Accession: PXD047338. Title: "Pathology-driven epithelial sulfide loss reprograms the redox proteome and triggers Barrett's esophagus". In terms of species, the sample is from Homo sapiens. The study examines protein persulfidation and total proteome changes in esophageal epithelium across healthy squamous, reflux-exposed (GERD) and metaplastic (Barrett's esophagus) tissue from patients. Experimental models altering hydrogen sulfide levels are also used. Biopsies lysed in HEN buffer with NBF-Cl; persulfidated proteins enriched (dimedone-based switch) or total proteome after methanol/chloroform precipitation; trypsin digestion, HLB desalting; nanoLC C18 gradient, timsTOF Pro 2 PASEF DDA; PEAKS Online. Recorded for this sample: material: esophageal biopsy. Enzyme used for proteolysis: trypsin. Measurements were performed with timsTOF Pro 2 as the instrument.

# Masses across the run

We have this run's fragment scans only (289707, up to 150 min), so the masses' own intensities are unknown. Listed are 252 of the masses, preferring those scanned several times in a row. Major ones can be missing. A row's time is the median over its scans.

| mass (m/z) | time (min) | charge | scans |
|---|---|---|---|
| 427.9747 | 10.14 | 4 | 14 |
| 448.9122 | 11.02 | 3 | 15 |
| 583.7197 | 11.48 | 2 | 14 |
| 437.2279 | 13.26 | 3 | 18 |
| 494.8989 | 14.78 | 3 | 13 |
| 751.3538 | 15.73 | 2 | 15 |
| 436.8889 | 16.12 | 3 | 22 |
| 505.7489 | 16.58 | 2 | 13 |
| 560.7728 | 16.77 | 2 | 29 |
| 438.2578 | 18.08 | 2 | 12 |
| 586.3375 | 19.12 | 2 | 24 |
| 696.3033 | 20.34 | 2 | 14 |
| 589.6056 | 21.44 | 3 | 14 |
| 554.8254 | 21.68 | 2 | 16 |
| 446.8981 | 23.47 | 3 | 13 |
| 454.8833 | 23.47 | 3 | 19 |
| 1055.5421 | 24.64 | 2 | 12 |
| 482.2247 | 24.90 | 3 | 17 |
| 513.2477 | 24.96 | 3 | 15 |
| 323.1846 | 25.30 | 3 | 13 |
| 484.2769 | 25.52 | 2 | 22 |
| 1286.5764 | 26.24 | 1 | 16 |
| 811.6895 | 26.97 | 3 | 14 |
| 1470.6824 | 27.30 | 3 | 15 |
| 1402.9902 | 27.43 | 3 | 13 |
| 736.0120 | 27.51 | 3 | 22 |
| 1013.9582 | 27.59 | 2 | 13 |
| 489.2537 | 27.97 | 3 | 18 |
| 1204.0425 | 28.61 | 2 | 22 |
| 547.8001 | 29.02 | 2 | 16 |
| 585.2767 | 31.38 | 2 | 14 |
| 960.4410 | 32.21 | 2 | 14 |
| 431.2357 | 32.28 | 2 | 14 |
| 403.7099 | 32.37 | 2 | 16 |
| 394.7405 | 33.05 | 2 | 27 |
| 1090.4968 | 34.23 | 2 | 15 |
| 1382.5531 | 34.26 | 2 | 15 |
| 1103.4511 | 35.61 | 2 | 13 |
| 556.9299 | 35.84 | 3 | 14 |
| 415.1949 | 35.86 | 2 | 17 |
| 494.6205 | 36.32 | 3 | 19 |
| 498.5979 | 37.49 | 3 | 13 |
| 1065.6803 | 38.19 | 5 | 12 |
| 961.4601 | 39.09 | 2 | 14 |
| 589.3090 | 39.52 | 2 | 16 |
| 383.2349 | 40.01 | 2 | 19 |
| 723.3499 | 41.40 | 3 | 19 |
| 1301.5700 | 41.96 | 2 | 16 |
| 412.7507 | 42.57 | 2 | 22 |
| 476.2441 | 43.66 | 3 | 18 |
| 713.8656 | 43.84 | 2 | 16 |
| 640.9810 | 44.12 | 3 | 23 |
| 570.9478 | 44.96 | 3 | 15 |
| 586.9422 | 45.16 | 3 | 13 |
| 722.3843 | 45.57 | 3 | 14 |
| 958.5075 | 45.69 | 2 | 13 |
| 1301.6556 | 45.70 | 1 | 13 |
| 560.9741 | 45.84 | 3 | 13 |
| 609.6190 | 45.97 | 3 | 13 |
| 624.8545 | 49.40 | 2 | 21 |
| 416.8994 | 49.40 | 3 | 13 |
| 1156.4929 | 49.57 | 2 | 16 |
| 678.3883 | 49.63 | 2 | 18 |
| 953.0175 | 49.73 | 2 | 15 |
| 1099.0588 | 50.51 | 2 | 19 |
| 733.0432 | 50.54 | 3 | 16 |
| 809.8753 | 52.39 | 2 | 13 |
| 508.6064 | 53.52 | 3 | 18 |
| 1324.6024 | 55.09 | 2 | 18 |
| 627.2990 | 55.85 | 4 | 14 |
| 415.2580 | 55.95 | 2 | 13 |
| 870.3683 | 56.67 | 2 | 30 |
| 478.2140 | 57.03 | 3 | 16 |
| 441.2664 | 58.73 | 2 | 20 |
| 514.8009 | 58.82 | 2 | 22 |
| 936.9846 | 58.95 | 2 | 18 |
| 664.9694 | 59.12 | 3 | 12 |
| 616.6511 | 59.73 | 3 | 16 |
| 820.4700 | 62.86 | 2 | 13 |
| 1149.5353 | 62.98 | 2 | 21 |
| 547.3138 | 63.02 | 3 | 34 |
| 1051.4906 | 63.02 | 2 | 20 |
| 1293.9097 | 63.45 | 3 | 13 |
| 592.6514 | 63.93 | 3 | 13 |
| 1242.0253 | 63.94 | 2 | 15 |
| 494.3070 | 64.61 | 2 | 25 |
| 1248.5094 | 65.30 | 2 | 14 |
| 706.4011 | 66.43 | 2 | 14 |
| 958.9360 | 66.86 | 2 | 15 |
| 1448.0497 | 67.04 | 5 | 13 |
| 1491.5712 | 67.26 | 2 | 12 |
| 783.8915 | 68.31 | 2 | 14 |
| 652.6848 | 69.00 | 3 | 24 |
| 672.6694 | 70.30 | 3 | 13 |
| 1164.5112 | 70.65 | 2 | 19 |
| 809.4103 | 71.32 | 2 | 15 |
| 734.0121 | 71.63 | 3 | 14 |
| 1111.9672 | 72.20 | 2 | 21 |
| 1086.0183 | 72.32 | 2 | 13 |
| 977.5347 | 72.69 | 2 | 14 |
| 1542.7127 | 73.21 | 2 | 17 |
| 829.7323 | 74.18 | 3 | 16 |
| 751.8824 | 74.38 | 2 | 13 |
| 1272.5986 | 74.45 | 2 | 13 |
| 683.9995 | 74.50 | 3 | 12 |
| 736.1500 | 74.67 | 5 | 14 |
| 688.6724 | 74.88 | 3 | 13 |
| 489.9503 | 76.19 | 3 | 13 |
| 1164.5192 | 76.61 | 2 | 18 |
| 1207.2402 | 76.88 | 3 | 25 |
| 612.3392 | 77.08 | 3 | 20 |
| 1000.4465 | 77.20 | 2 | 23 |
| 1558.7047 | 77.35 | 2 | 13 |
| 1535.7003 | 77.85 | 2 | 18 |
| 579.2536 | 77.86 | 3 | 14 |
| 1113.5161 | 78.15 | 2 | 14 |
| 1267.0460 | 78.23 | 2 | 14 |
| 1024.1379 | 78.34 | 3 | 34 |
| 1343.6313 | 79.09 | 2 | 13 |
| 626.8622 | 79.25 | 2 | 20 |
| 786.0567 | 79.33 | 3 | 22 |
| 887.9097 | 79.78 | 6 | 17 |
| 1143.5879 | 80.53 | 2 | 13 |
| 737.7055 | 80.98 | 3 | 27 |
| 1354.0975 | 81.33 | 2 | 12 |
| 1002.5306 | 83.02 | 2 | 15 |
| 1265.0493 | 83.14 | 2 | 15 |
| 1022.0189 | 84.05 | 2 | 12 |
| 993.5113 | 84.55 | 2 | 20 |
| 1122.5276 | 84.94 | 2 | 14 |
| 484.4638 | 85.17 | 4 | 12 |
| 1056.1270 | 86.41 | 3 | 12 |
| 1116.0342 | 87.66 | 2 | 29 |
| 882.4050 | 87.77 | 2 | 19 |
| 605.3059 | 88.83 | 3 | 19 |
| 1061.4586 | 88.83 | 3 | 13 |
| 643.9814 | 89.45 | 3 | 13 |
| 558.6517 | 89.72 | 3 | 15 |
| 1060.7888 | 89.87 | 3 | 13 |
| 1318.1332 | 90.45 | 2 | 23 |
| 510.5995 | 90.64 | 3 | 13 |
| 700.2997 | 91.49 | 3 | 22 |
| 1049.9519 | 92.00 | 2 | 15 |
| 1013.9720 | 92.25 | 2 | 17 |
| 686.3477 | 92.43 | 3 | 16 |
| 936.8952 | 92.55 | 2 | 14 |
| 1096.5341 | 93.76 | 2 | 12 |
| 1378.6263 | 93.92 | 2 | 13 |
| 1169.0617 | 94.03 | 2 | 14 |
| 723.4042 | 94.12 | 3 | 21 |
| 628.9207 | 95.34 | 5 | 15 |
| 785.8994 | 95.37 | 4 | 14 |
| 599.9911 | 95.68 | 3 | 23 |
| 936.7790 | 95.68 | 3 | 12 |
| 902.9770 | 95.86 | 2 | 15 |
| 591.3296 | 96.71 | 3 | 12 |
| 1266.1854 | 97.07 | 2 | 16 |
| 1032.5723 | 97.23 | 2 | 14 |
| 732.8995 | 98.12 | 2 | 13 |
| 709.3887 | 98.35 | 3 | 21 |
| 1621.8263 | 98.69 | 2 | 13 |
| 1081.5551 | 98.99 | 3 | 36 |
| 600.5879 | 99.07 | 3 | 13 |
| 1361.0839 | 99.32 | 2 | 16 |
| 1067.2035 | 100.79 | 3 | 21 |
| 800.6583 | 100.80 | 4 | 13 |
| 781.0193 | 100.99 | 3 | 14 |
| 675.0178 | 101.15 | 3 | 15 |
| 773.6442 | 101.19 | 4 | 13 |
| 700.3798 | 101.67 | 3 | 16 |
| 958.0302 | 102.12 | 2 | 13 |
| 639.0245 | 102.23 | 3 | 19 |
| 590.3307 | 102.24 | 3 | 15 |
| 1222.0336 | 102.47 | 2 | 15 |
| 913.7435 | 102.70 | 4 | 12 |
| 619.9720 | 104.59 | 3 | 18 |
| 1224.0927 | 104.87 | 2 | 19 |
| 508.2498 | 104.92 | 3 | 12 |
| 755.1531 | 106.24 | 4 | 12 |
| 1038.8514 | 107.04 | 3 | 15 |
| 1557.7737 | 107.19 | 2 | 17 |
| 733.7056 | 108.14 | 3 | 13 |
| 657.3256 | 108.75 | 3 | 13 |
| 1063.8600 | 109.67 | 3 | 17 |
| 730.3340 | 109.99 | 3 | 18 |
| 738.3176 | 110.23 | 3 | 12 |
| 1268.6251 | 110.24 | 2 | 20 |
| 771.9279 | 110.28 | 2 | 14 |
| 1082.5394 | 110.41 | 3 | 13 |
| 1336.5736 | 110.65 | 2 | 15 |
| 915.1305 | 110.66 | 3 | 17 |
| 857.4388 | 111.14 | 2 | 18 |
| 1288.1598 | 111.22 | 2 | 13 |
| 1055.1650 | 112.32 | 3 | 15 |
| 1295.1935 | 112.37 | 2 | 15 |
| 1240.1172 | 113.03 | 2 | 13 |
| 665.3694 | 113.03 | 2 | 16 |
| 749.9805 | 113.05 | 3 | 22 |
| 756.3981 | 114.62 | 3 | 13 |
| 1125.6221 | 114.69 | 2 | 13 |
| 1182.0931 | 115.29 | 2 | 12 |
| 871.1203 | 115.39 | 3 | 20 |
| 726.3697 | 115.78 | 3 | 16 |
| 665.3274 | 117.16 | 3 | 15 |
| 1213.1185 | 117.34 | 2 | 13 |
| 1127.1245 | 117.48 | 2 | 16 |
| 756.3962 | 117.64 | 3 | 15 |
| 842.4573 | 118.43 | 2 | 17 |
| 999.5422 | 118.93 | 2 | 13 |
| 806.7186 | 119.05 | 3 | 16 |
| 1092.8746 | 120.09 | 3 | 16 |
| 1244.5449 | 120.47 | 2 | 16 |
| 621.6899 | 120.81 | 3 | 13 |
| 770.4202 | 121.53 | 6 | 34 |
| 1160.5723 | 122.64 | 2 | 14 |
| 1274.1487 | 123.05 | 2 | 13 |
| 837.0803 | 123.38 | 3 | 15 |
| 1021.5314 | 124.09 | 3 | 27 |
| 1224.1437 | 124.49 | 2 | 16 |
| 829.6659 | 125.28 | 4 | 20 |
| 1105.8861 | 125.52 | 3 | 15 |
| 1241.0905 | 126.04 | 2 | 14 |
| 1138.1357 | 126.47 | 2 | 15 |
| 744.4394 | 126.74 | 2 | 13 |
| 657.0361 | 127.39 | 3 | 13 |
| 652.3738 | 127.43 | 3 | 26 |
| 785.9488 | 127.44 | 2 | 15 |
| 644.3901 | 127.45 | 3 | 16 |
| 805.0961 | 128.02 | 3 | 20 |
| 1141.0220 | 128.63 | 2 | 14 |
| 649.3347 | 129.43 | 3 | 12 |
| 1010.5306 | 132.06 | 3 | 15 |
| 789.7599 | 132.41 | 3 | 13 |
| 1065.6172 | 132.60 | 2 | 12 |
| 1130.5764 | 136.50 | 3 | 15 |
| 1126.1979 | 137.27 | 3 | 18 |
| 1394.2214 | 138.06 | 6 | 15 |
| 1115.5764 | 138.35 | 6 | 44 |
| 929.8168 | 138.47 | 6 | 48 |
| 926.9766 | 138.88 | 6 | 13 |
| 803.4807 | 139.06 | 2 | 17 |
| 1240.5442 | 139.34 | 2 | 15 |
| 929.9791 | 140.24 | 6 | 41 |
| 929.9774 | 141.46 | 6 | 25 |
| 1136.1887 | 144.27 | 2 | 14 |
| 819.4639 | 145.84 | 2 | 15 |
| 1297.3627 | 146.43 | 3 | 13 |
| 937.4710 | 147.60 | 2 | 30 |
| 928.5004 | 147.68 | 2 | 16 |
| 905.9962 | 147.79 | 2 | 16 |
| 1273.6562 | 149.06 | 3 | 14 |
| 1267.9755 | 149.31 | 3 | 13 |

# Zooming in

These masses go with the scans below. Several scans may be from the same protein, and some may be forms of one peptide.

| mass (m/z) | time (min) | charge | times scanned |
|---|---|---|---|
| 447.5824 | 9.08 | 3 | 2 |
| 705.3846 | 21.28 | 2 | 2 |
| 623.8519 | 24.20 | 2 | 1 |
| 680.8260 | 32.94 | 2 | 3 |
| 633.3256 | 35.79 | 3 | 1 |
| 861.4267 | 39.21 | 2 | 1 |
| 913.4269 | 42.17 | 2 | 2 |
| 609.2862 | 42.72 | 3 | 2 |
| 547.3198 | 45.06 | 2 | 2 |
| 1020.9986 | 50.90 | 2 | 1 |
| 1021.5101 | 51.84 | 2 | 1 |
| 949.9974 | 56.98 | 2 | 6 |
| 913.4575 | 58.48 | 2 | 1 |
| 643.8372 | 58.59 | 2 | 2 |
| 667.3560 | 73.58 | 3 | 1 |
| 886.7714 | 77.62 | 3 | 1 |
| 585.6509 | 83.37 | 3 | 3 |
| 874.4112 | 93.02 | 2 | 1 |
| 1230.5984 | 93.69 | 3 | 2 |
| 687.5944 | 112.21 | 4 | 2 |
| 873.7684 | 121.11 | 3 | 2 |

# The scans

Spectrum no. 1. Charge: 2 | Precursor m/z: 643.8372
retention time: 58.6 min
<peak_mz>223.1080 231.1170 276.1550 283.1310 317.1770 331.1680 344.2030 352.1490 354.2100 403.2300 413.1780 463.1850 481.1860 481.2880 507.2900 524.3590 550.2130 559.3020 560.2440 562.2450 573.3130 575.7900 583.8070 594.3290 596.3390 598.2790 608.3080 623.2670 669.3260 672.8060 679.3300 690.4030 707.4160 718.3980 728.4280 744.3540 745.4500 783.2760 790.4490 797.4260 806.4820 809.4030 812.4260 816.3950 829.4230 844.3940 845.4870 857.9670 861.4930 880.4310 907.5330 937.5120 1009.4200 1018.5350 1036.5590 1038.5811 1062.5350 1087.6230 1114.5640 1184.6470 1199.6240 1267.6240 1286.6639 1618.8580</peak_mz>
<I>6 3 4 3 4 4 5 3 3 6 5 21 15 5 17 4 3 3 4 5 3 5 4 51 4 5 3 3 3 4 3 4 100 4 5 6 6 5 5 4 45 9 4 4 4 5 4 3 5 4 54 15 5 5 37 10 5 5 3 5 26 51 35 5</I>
Explained peaks:
mz,ion
223.1080,a2
352.1490,a3
354.2100,y6++
463.1850,b4-H2O
481.1860,b4
507.2900,y4
562.2450,b5-H2O
594.3290,y5
690.4030,y6-NH3
707.4160,y6
806.4820,y7
907.5330,y8
1036.5590,y9
1199.6240,y10
1286.6639,precursor
Call: SYETVLSFGKR
Assignment confidence: 0.99

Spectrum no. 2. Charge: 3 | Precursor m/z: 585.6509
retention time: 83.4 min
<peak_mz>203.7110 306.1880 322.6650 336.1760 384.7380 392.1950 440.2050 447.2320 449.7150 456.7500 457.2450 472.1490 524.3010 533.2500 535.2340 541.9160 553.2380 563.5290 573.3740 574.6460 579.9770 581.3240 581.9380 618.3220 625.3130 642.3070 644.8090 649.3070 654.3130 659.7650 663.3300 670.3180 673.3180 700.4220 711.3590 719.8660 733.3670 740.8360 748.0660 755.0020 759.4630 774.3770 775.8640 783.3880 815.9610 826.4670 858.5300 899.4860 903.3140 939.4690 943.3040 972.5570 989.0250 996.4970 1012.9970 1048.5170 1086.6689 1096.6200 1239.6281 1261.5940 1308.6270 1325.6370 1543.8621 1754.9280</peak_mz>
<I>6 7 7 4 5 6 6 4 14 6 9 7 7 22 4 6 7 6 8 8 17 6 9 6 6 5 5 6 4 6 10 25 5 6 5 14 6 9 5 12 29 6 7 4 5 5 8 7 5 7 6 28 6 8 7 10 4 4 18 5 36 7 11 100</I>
Explained peaks:
mz,ion
392.1950,b6++
533.2500,b4
579.9770,precursor-NH3+++
642.3070,a5
663.3300,b11++
670.3180,b5
711.3590,b12-NH3++
719.8660,b12++
759.4630,y7
783.3880,b6
858.5300,y8
972.5570,y9
996.4970,b8
1308.6270,b11-NH3
1325.6370,b11
Call: RDFNHINVELSLLGK
Assignment confidence: 0.99

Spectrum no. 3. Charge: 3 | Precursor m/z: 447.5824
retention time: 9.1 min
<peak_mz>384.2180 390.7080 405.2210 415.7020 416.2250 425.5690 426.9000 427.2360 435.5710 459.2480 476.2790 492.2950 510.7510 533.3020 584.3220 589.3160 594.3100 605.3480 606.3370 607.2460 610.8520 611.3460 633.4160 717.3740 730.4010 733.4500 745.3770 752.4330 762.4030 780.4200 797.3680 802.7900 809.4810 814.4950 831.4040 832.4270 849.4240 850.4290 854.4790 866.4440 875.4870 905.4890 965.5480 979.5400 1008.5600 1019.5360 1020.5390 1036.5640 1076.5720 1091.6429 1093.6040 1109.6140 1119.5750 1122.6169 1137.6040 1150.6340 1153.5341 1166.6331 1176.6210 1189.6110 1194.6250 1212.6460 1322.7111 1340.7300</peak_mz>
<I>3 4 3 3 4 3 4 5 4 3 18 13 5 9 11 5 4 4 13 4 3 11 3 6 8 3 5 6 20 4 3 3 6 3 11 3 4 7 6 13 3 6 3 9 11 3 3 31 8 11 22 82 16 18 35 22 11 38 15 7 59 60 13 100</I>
Explained peaks:
mz,ion
492.2950,y10++
589.3160,b12-NH3++
594.3100,b5-NH3
605.3480,y12-NH3++
611.3460,b5
730.4010,y8
762.4030,b7-NH3
849.4240,b8-NH3
866.4440,b8
965.5480,y10-H2O
979.5400,b9
1008.5600,a10
1019.5360,b10-NH3
1020.5390,b10-NH3 13C
1036.5640,b10
1109.6140,a11
1119.5750,b11-H2O
1122.6169,y11-NH3
1137.6040,b11
1166.6331,a12
1176.6210,b12-H2O
1194.6250,b12
1340.7300,precursor
Call: NSRPRPASLGTGK
Assignment confidence: 0.95

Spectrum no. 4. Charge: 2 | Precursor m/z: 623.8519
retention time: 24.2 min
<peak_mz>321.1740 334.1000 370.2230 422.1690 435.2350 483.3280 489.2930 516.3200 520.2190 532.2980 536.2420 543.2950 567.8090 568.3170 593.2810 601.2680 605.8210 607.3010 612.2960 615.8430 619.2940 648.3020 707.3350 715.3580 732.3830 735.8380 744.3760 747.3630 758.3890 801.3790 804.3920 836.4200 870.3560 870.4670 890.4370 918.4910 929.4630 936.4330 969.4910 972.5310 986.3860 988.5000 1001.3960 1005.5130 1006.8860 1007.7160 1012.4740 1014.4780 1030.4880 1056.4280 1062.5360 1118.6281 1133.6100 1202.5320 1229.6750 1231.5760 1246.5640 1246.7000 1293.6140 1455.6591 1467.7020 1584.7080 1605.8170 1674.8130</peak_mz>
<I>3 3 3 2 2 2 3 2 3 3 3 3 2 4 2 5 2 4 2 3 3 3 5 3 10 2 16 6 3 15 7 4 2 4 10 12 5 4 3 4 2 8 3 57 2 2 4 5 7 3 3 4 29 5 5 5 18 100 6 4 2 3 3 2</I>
Explained peaks:
mz,ion
489.2930,y4
715.3580,y6-NH3
732.3830,y6
758.3890,b7
918.4910,y8
972.5310,b9
988.5000,y9-NH3
1005.5130,y9
1133.6100,y10
1246.7000,precursor
Call: LKSSVNELTQK
Assignment confidence: 0.99

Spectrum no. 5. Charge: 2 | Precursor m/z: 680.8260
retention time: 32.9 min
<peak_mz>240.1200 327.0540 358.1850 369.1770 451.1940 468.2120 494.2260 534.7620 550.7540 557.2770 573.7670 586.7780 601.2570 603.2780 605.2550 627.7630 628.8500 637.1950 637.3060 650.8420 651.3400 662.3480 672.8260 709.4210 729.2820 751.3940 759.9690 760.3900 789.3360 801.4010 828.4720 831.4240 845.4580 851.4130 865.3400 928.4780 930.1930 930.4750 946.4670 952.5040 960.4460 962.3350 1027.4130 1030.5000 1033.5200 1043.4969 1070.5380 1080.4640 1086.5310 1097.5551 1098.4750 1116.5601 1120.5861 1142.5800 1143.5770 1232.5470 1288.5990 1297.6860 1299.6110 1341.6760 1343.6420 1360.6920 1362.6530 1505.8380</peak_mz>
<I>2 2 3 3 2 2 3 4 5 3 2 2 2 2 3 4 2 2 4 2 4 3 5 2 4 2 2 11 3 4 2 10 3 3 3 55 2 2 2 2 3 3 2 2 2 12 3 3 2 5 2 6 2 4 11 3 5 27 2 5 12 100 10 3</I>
Explained peaks:
mz,ion
369.1770,b4-CH4SO
601.2570,b6
760.3900,y6
831.4240,y7
928.4780,y8
1043.4969,y9
1142.5800,y10
Call: AM[Oxidation]VDPAQTVEQR
Assignment confidence: 0.90

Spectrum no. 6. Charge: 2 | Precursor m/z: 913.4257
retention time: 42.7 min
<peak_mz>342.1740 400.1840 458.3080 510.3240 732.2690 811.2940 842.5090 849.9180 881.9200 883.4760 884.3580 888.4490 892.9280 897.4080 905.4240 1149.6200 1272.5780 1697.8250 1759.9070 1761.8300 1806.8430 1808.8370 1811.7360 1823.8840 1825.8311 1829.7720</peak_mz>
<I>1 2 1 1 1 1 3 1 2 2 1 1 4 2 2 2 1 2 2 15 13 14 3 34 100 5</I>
Explained peaks:
mz,ion
458.3080,y4
811.2940,b7
1825.8311,precursor
Call: SM[Oxidation]EDKGM[Oxidation]TNINDGLLR
Assignment confidence: 0.60

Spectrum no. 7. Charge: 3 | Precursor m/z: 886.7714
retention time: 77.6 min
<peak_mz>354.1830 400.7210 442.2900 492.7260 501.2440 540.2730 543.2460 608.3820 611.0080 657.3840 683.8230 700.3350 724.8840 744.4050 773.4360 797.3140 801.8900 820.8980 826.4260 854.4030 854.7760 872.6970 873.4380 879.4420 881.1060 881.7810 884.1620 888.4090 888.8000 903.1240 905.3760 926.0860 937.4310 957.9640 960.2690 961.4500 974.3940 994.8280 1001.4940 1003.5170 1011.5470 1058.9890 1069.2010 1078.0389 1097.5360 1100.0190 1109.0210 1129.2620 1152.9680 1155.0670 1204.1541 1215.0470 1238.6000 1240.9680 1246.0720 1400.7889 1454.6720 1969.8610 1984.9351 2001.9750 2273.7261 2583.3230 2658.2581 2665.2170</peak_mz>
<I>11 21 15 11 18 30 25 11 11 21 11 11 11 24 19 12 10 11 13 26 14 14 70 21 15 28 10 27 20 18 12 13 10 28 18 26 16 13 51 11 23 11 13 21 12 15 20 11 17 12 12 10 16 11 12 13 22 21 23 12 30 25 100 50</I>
Explained peaks:
mz,ion
540.2730,b6-H3PO4
744.4050,y7
820.8980,b16-NH3++
873.4380,y8
881.1060,precursor-NH3+++
957.9640,b18++
1001.4940,y9
1100.0190,b21-H2O++
1109.0210,b21++
1984.9351,b19-NH3
2001.9750,b19
Call: ANSALT[Phospho]PPKPESGLTLQESNTPGLR
Assignment confidence: 0.30
Could also be: ANSALTPPKPESGLT[Phospho]LQESNTPGLR (0.10); ANS[Phospho]ALTPPKPESGLTLQESNTPGLR (0.10); ANSALTPPKPES[Phospho]GLTLQESNTPGLR (0.05)
Same sequence; the site is what is uncertain.

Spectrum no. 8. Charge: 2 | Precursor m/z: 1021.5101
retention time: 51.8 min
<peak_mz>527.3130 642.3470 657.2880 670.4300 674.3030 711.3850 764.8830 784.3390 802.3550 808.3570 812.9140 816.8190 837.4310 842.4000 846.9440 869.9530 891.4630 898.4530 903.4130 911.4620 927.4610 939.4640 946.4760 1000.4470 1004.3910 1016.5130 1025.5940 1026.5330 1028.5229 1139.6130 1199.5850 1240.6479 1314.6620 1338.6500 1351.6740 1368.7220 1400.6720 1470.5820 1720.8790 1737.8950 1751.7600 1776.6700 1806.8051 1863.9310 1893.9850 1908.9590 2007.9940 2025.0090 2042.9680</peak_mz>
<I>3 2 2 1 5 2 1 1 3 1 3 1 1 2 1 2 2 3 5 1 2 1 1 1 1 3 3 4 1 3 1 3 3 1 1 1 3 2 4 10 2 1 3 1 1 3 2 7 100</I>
Explained peaks:
mz,ion
527.3130,b5
642.3470,b6
657.2880,y6-NH3
674.3030,y6
802.3550,y7
812.9140,b14++
898.4530,b8
903.4130,y8
946.4760,b17-H2O++
1016.5130,y9
1026.5330,b9
1139.6130,b10
1240.6479,b11
1351.6740,b12-NH3
1368.7220,b12
1400.6720,y12
1720.8790,b15-NH3
1737.8950,b15
Call: GKVEIDQQQLTQQQLN[Deamidated]GN
Assignment confidence: 0.55
Could also be: GKVEIDQQQLTQQQLNGN[Deamidated] (0.45)
Same sequence; the site is what is uncertain.

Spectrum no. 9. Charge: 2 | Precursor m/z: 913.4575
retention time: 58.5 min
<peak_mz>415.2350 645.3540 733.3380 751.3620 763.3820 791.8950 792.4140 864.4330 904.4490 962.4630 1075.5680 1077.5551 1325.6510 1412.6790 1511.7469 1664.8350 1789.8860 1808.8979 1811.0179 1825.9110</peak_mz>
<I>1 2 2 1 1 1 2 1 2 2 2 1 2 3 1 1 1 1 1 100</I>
Explained peaks:
mz,ion
645.3540,y6
733.3380,b8-H2O
751.3620,b8
763.3820,y14++
791.8950,b16++
864.4330,b9
904.4490,precursor-H2O++
962.4630,y9
1075.5680,y10
1325.6510,y12
1412.6790,y13
1664.8350,y16-NH3
1825.9110,precursor
Call: SGVGLSSYLSTEKDASPK
Assignment confidence: 0.90

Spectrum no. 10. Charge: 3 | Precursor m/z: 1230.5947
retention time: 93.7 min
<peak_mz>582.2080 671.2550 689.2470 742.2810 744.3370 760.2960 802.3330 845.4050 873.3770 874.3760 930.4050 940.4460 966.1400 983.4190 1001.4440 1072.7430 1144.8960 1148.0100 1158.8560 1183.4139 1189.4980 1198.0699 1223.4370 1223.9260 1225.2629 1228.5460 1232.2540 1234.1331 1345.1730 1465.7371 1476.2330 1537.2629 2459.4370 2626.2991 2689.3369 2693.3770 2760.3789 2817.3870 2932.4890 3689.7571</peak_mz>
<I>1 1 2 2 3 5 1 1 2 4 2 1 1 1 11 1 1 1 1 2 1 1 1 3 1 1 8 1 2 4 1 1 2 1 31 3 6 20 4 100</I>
Explained peaks:
mz,ion
671.2550,b6-H2O
742.2810,b7-H2O
760.2960,b7
873.3770,b8
930.4050,b9
940.4460,y10
983.4190,b10-H2O
1001.4440,b10
1345.1730,y27++
1465.7371,y30++
2689.3369,y27
2760.3789,y28
2817.3870,y29
3689.7571,precursor
Call: EEETEAAIGAPPTATEGPETKPVLM[Oxidation]ALAEGPGAEGPR
Assignment confidence: 0.60

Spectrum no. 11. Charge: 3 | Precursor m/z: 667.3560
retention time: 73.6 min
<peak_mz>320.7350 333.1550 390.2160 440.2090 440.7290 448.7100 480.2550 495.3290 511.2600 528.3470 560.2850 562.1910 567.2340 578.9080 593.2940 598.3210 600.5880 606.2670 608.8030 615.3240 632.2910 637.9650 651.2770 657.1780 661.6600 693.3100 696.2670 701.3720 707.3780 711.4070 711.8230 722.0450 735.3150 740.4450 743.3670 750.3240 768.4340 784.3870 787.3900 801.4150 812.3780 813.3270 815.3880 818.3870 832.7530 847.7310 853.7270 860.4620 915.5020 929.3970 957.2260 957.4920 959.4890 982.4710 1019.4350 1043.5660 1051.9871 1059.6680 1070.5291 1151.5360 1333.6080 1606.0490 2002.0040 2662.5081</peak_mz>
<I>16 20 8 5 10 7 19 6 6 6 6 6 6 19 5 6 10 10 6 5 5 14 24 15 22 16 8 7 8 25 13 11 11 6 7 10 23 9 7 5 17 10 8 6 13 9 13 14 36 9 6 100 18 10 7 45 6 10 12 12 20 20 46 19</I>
Explained peaks:
mz,ion
333.1550,internal GFQ
593.2940,y5
598.3210,b5
615.3240,y17+++
711.4070,b6
768.4340,b7
801.4150,y15++
860.4620,y8
915.5020,b8
957.4920,y9
1043.5660,b9
Call: RELQALGFQPGPITDTTR
Assignment confidence: 0.90

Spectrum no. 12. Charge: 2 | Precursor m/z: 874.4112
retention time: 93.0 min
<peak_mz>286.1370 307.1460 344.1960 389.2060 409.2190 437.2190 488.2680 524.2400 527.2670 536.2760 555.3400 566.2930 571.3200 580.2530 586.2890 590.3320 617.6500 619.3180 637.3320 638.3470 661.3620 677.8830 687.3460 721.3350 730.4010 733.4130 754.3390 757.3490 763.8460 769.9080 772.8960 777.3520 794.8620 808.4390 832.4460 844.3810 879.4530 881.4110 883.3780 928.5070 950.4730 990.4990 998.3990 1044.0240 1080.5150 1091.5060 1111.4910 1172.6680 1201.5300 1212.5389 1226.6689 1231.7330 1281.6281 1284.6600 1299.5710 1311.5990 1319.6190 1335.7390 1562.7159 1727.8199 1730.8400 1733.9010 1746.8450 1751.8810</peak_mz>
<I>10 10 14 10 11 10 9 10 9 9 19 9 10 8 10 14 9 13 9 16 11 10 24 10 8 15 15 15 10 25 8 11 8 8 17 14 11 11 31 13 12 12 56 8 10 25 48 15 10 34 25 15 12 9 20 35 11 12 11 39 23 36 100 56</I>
Explained peaks:
mz,ion
437.2190,b4
524.2400,y4
619.3180,b6-H2O
637.3320,b6
721.3350,y12-NH3++
754.3390,y6
794.8620,y13-NH3++
883.3780,y7
998.3990,y8
1111.4910,y9
1212.5389,y10
1311.5990,y11
Call: AAFFVTLDETEEGYR
Assignment confidence: 0.99

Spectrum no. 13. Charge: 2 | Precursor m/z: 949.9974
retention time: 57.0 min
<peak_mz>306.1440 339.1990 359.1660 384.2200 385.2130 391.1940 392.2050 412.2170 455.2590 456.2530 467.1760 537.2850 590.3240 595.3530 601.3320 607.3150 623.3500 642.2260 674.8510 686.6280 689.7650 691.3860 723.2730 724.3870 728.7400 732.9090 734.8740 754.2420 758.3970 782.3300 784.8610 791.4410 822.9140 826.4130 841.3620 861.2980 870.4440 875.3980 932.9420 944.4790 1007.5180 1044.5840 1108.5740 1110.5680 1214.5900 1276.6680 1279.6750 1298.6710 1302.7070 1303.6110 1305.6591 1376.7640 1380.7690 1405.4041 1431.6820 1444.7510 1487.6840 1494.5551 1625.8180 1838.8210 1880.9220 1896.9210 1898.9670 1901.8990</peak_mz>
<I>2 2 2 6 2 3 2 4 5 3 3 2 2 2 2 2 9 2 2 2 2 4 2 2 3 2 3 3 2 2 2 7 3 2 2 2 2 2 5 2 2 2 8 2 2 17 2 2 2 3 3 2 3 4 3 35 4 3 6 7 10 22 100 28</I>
Explained peaks:
mz,ion
384.2200,b4
391.1940,y3
455.2590,b5
595.3530,a7
601.3320,y5
623.3500,b7
758.3970,y16++
791.4410,b9
1108.5740,y11
1276.6680,y13
1298.6710,b15
1444.7510,y15
Call: ALAQAPAPAPGPAQGPLPM[Oxidation]K
Assignment confidence: 0.90

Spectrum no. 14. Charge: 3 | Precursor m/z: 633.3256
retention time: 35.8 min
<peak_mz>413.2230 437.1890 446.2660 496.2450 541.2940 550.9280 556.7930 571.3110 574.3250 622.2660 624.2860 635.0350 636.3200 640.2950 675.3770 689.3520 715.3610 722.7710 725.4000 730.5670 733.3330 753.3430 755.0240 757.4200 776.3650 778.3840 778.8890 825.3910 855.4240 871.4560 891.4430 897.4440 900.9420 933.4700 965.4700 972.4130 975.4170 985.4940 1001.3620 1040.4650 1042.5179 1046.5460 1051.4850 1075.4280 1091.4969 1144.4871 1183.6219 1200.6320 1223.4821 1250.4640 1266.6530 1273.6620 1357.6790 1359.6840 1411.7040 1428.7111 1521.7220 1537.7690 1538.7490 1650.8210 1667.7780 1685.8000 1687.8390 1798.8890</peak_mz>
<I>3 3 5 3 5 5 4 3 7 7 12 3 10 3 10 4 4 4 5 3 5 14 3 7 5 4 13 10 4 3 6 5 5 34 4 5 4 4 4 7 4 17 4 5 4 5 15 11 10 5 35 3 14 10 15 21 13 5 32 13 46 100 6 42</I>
Explained peaks:
mz,ion
446.2660,y4
541.2940,b5
574.3250,y5
675.3770,y6
715.3610,b7
778.8890,y15++
891.4430,y17-NH3++
933.4700,y9
1046.5460,y10
1183.6219,y11
1357.6790,y13
1411.7040,y14-NH3
1428.7111,y14
1538.7490,y15-H2O
1667.7780,y16-H2O
1685.8000,y16
1798.8890,y17
Call: VLEQASSHIGNSTQATVR
Assignment confidence: 0.99

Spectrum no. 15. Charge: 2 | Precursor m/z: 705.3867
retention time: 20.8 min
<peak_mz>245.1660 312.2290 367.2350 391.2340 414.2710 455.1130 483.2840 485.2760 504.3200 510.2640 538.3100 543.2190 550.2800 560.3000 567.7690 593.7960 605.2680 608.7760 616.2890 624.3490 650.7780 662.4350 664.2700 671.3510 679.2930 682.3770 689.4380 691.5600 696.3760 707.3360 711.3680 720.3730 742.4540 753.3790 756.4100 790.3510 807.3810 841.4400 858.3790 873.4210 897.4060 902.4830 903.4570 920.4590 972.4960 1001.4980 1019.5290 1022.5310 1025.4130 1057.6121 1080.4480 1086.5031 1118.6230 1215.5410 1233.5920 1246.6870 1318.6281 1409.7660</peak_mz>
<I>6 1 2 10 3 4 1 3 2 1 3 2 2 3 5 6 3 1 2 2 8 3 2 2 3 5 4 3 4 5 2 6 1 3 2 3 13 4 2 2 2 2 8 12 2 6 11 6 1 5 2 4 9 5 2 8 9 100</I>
Explained peaks:
mz,ion
391.2340,b3
510.2640,y9++
616.2890,y5-NH3
696.3760,precursor-H2O++
790.3510,y7-NH3
807.3810,y7
920.4590,y8
1019.5290,y9
1246.6870,y11
Call: YKVVLSSQDKDK
Assignment confidence: 0.90

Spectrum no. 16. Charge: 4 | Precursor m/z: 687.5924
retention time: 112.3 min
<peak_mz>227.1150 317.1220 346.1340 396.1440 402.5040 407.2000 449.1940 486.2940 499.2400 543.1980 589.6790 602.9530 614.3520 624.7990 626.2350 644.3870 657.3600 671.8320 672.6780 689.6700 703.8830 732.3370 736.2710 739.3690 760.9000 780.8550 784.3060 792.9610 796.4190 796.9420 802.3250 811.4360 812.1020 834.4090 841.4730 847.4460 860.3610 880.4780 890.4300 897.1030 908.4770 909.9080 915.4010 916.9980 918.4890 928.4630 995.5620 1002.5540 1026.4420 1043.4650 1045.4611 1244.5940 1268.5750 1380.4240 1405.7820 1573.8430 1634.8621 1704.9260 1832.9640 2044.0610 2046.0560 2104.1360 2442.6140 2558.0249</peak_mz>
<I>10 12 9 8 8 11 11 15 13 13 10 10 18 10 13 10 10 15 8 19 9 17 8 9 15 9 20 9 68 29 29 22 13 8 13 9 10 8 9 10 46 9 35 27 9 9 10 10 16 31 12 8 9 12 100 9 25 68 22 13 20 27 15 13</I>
Explained peaks:
mz,ion
396.1440,b5-H2O
486.2940,y5
543.1980,b6
626.2350,b7-H2O
784.3060,b9-H2O
796.4190,y14++
802.3250,b9
908.4770,y16-NH3++
915.4010,b10
916.9980,y16++
1026.4420,b11-NH3
1043.4650,b11
1405.7820,y13
1573.8430,y14-H2O
1704.9260,y15
1832.9640,y16
2104.1360,y19
Call: GGSDPETTGIQIWSEVFTVEKPGGKK
Assignment confidence: 0.90

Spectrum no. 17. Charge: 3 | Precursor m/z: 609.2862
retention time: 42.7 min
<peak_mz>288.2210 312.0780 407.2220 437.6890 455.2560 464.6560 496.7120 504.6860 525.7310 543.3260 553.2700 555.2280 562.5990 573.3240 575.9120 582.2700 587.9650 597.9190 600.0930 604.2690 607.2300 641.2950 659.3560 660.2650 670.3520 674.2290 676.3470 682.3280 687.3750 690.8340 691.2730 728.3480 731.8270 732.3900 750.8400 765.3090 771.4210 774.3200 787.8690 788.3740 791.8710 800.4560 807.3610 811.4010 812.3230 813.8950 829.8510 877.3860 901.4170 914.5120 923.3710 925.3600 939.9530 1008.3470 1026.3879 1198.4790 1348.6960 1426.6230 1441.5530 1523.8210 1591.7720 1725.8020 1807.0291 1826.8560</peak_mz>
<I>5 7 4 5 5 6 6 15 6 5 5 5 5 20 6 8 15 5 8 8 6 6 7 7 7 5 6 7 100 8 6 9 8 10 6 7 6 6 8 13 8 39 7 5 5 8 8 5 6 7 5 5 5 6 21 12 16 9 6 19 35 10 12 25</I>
Explained peaks:
mz,ion
504.6860,b9-H2O++
607.2300,b5
670.3520,y6-NH3
687.3750,y6
787.8690,y14-NH3++
788.3740,y14-NH3++ 13C
800.4560,y7
914.5120,y8
1026.3879,b9
1591.7720,y14
Call: SM[Oxidation]EDKGM[Oxidation]TNINDGLLR
Assignment confidence: 0.90

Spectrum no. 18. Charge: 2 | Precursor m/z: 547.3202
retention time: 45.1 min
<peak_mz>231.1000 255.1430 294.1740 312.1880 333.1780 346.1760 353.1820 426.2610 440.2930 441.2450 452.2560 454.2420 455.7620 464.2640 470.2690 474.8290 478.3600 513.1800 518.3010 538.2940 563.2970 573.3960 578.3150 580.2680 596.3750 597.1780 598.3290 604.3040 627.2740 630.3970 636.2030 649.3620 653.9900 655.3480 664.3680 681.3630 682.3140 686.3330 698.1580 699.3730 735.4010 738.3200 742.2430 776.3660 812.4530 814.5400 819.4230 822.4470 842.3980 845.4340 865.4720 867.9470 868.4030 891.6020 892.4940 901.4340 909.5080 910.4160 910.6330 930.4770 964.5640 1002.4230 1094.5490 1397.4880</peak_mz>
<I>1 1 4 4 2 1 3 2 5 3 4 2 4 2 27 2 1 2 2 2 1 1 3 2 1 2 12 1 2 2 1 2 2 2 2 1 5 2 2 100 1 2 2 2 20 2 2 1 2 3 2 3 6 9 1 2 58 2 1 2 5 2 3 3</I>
Explained peaks:
mz,ion
255.1430,y2-NH3
312.1880,internal PIT
452.2560,y4-H2O
470.2690,y4
598.3290,y5
681.3630,y6-H2O
699.3730,y6
812.4530,y7
909.5080,y8
Call: ALPITQPTPR
Assignment confidence: 0.99

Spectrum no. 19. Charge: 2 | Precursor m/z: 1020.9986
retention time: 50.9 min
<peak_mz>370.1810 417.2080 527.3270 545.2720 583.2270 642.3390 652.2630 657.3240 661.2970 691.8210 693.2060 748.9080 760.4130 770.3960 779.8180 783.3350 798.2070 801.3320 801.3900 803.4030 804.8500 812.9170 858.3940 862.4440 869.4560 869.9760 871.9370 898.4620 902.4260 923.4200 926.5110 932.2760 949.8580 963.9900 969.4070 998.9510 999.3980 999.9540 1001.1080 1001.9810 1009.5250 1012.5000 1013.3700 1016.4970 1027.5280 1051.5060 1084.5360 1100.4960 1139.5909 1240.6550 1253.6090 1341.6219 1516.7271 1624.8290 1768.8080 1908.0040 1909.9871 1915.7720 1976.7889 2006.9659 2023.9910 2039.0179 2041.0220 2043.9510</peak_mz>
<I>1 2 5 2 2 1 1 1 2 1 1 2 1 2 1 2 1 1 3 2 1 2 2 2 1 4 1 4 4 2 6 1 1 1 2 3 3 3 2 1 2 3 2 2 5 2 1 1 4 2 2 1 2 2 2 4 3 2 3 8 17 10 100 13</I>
Explained peaks:
mz,ion
417.2080,y4
527.3270,b5
545.2720,y5
642.3390,b6
770.3960,b7
801.3900,y7
812.9170,b14++
869.4560,b15++
898.4620,b8
902.4260,y8
1012.5000,precursor-NH3++
1139.5909,b10
1240.6550,b11
1253.6090,y11-H2O
1624.8290,b14
2041.0220,precursor
Call: GKVEIDQQQLTQQQLNGN
Assignment confidence: 0.90

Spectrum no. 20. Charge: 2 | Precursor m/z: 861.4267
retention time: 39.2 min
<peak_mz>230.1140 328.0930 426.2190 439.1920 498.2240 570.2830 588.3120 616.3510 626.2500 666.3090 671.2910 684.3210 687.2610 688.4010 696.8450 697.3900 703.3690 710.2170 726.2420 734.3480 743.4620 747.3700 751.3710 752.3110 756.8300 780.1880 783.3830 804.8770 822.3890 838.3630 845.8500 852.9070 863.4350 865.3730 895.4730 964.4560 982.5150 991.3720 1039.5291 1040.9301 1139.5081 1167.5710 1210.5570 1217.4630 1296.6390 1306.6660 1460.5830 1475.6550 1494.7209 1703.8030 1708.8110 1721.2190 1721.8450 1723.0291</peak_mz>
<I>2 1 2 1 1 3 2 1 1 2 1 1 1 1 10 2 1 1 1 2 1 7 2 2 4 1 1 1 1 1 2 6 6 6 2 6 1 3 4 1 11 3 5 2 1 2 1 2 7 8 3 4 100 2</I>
Explained peaks:
mz,ion
426.2190,y3
666.3090,b6-NH3
696.8450,y12++
747.3700,y13++
804.8770,y14++
852.9070,precursor-NH3++
895.4730,y7
982.5150,y8
1039.5291,y9
1167.5710,y10
1296.6390,b12
1721.8450,precursor
Call: IDTPQQGSIQDINHR
Assignment confidence: 0.99

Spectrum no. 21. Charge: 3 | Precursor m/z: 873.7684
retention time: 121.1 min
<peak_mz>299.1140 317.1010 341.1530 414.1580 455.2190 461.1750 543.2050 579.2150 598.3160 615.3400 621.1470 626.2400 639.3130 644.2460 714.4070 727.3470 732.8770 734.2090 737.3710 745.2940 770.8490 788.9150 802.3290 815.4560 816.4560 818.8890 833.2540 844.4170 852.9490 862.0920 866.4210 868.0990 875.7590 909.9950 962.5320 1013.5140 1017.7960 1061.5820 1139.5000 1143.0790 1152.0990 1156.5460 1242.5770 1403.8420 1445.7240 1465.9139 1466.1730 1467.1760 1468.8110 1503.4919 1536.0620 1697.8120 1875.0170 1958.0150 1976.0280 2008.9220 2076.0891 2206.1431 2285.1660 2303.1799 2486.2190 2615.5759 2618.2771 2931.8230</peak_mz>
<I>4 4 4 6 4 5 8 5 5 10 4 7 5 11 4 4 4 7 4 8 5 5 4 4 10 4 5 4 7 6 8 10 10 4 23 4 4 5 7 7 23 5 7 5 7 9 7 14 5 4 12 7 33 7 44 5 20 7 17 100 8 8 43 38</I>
Explained peaks:
mz,ion
317.1010,b4
414.1580,b5
543.2050,b6
598.3160,y6-NH3
615.3400,y6
626.2400,b7-H2O
644.2460,b7
714.4070,y7
745.2940,b8
788.9150,y14++
802.3290,b9
815.4560,y8
844.4170,y15-NH3++
852.9490,y15++
868.0990,precursor-NH3+++
962.5320,y9
1061.5820,y10
1139.5000,b12-NH3
1143.0790,y21-H2O++
1152.0990,y21++
1156.5460,b12
1445.7240,y13-H2O
1875.0170,y17
1958.0150,y18-H2O
1976.0280,y18
2206.1431,y20
2285.1660,y21-H2O
2303.1799,y21
Call: GGSDPETTGIQIWSEVFTVEKPGGK
Assignment confidence: 0.99

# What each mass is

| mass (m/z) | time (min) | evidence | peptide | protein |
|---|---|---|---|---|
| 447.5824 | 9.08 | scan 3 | NSRPRPASLGTGK | SARG |
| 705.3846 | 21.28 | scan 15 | YKVVLSSQDKDK | NOMO1 (or a close relative) |
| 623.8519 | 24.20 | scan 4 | LKSSVNELTQK | EEA1 |
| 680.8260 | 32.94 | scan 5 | AM[Oxidation]VDPAQTVEQR | CPT1A |
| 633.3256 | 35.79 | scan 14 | VLEQASSHIGNSTQATVR | ATL3 |
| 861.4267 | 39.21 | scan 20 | IDTPQQGSIQDINHR | IL36A |
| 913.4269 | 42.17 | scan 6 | SM[Oxidation]EDKGM[Oxidation]TNINDGLLR (uncertain) | ITIH3, if the peptide is right |
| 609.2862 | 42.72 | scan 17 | SM[Oxidation]EDKGM[Oxidation]TNINDGLLR | ITIH3 |
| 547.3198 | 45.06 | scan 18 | ALPITQPTPR | SARG |
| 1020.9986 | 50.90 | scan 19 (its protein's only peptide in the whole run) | GKVEIDQQQLTQQQLNGN | PHF6 (rests on one peptide) |
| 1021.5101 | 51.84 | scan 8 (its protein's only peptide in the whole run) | GKVEIDQQQLTQQQLN[Deamidated]GN (site uncertain) | PHF6 (rests on one peptide) |
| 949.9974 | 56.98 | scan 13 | ALAQAPAPAPGPAQGPLPM[Oxidation]K | SARG |
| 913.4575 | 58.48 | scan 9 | SGVGLSSYLSTEKDASPK | SARG |
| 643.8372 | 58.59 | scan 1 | SYETVLSFGKR | REEP4 |
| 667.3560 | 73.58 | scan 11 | RELQALGFQPGPITDTTR | LEMD2 |
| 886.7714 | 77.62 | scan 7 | ANSALT[Phospho]PPKPESGLTLQESNTPGLR (only a guess) | SARG, if the peptide is right |
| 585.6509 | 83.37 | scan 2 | RDFNHINVELSLLGK | RPL9 |
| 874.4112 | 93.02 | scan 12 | AAFFVTLDETEEGYR | CPT1A |
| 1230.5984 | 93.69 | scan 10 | EEETEAAIGAPPTATEGPETKPVLM[Oxidation]ALAEGPGAEGPR (uncertain) | TRIM28, if the peptide is right |
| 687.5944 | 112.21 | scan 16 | GGSDPETTGIQIWSEVFTVEKPGGKK | ATL3 |
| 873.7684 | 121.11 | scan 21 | GGSDPETTGIQIWSEVFTVEKPGGK | ATL3 |

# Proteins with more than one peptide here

- Scans 3, 9, 13 and 18: 4 peptides of Specifically androgen-regulated gene protein (SARG, Q9BW04). These scans cover residues 85-94, 409-428, 487-504 and 525-537 of its 601 residues. Scan 7 may belong here too.
- Scans 5 and 12: 2 peptides of Carnitine O-palmitoyltransferase 1, liver isoform (CPT1A, P50416). These scans cover residues 414-428 and 618-629 of its 773 residues.
- Scans 14, 16 and 21: 3 peptides of Atlastin-3 (ATL3, Q6DD88). These scans cover residues 110-135 and 510-527 of its 541 residues.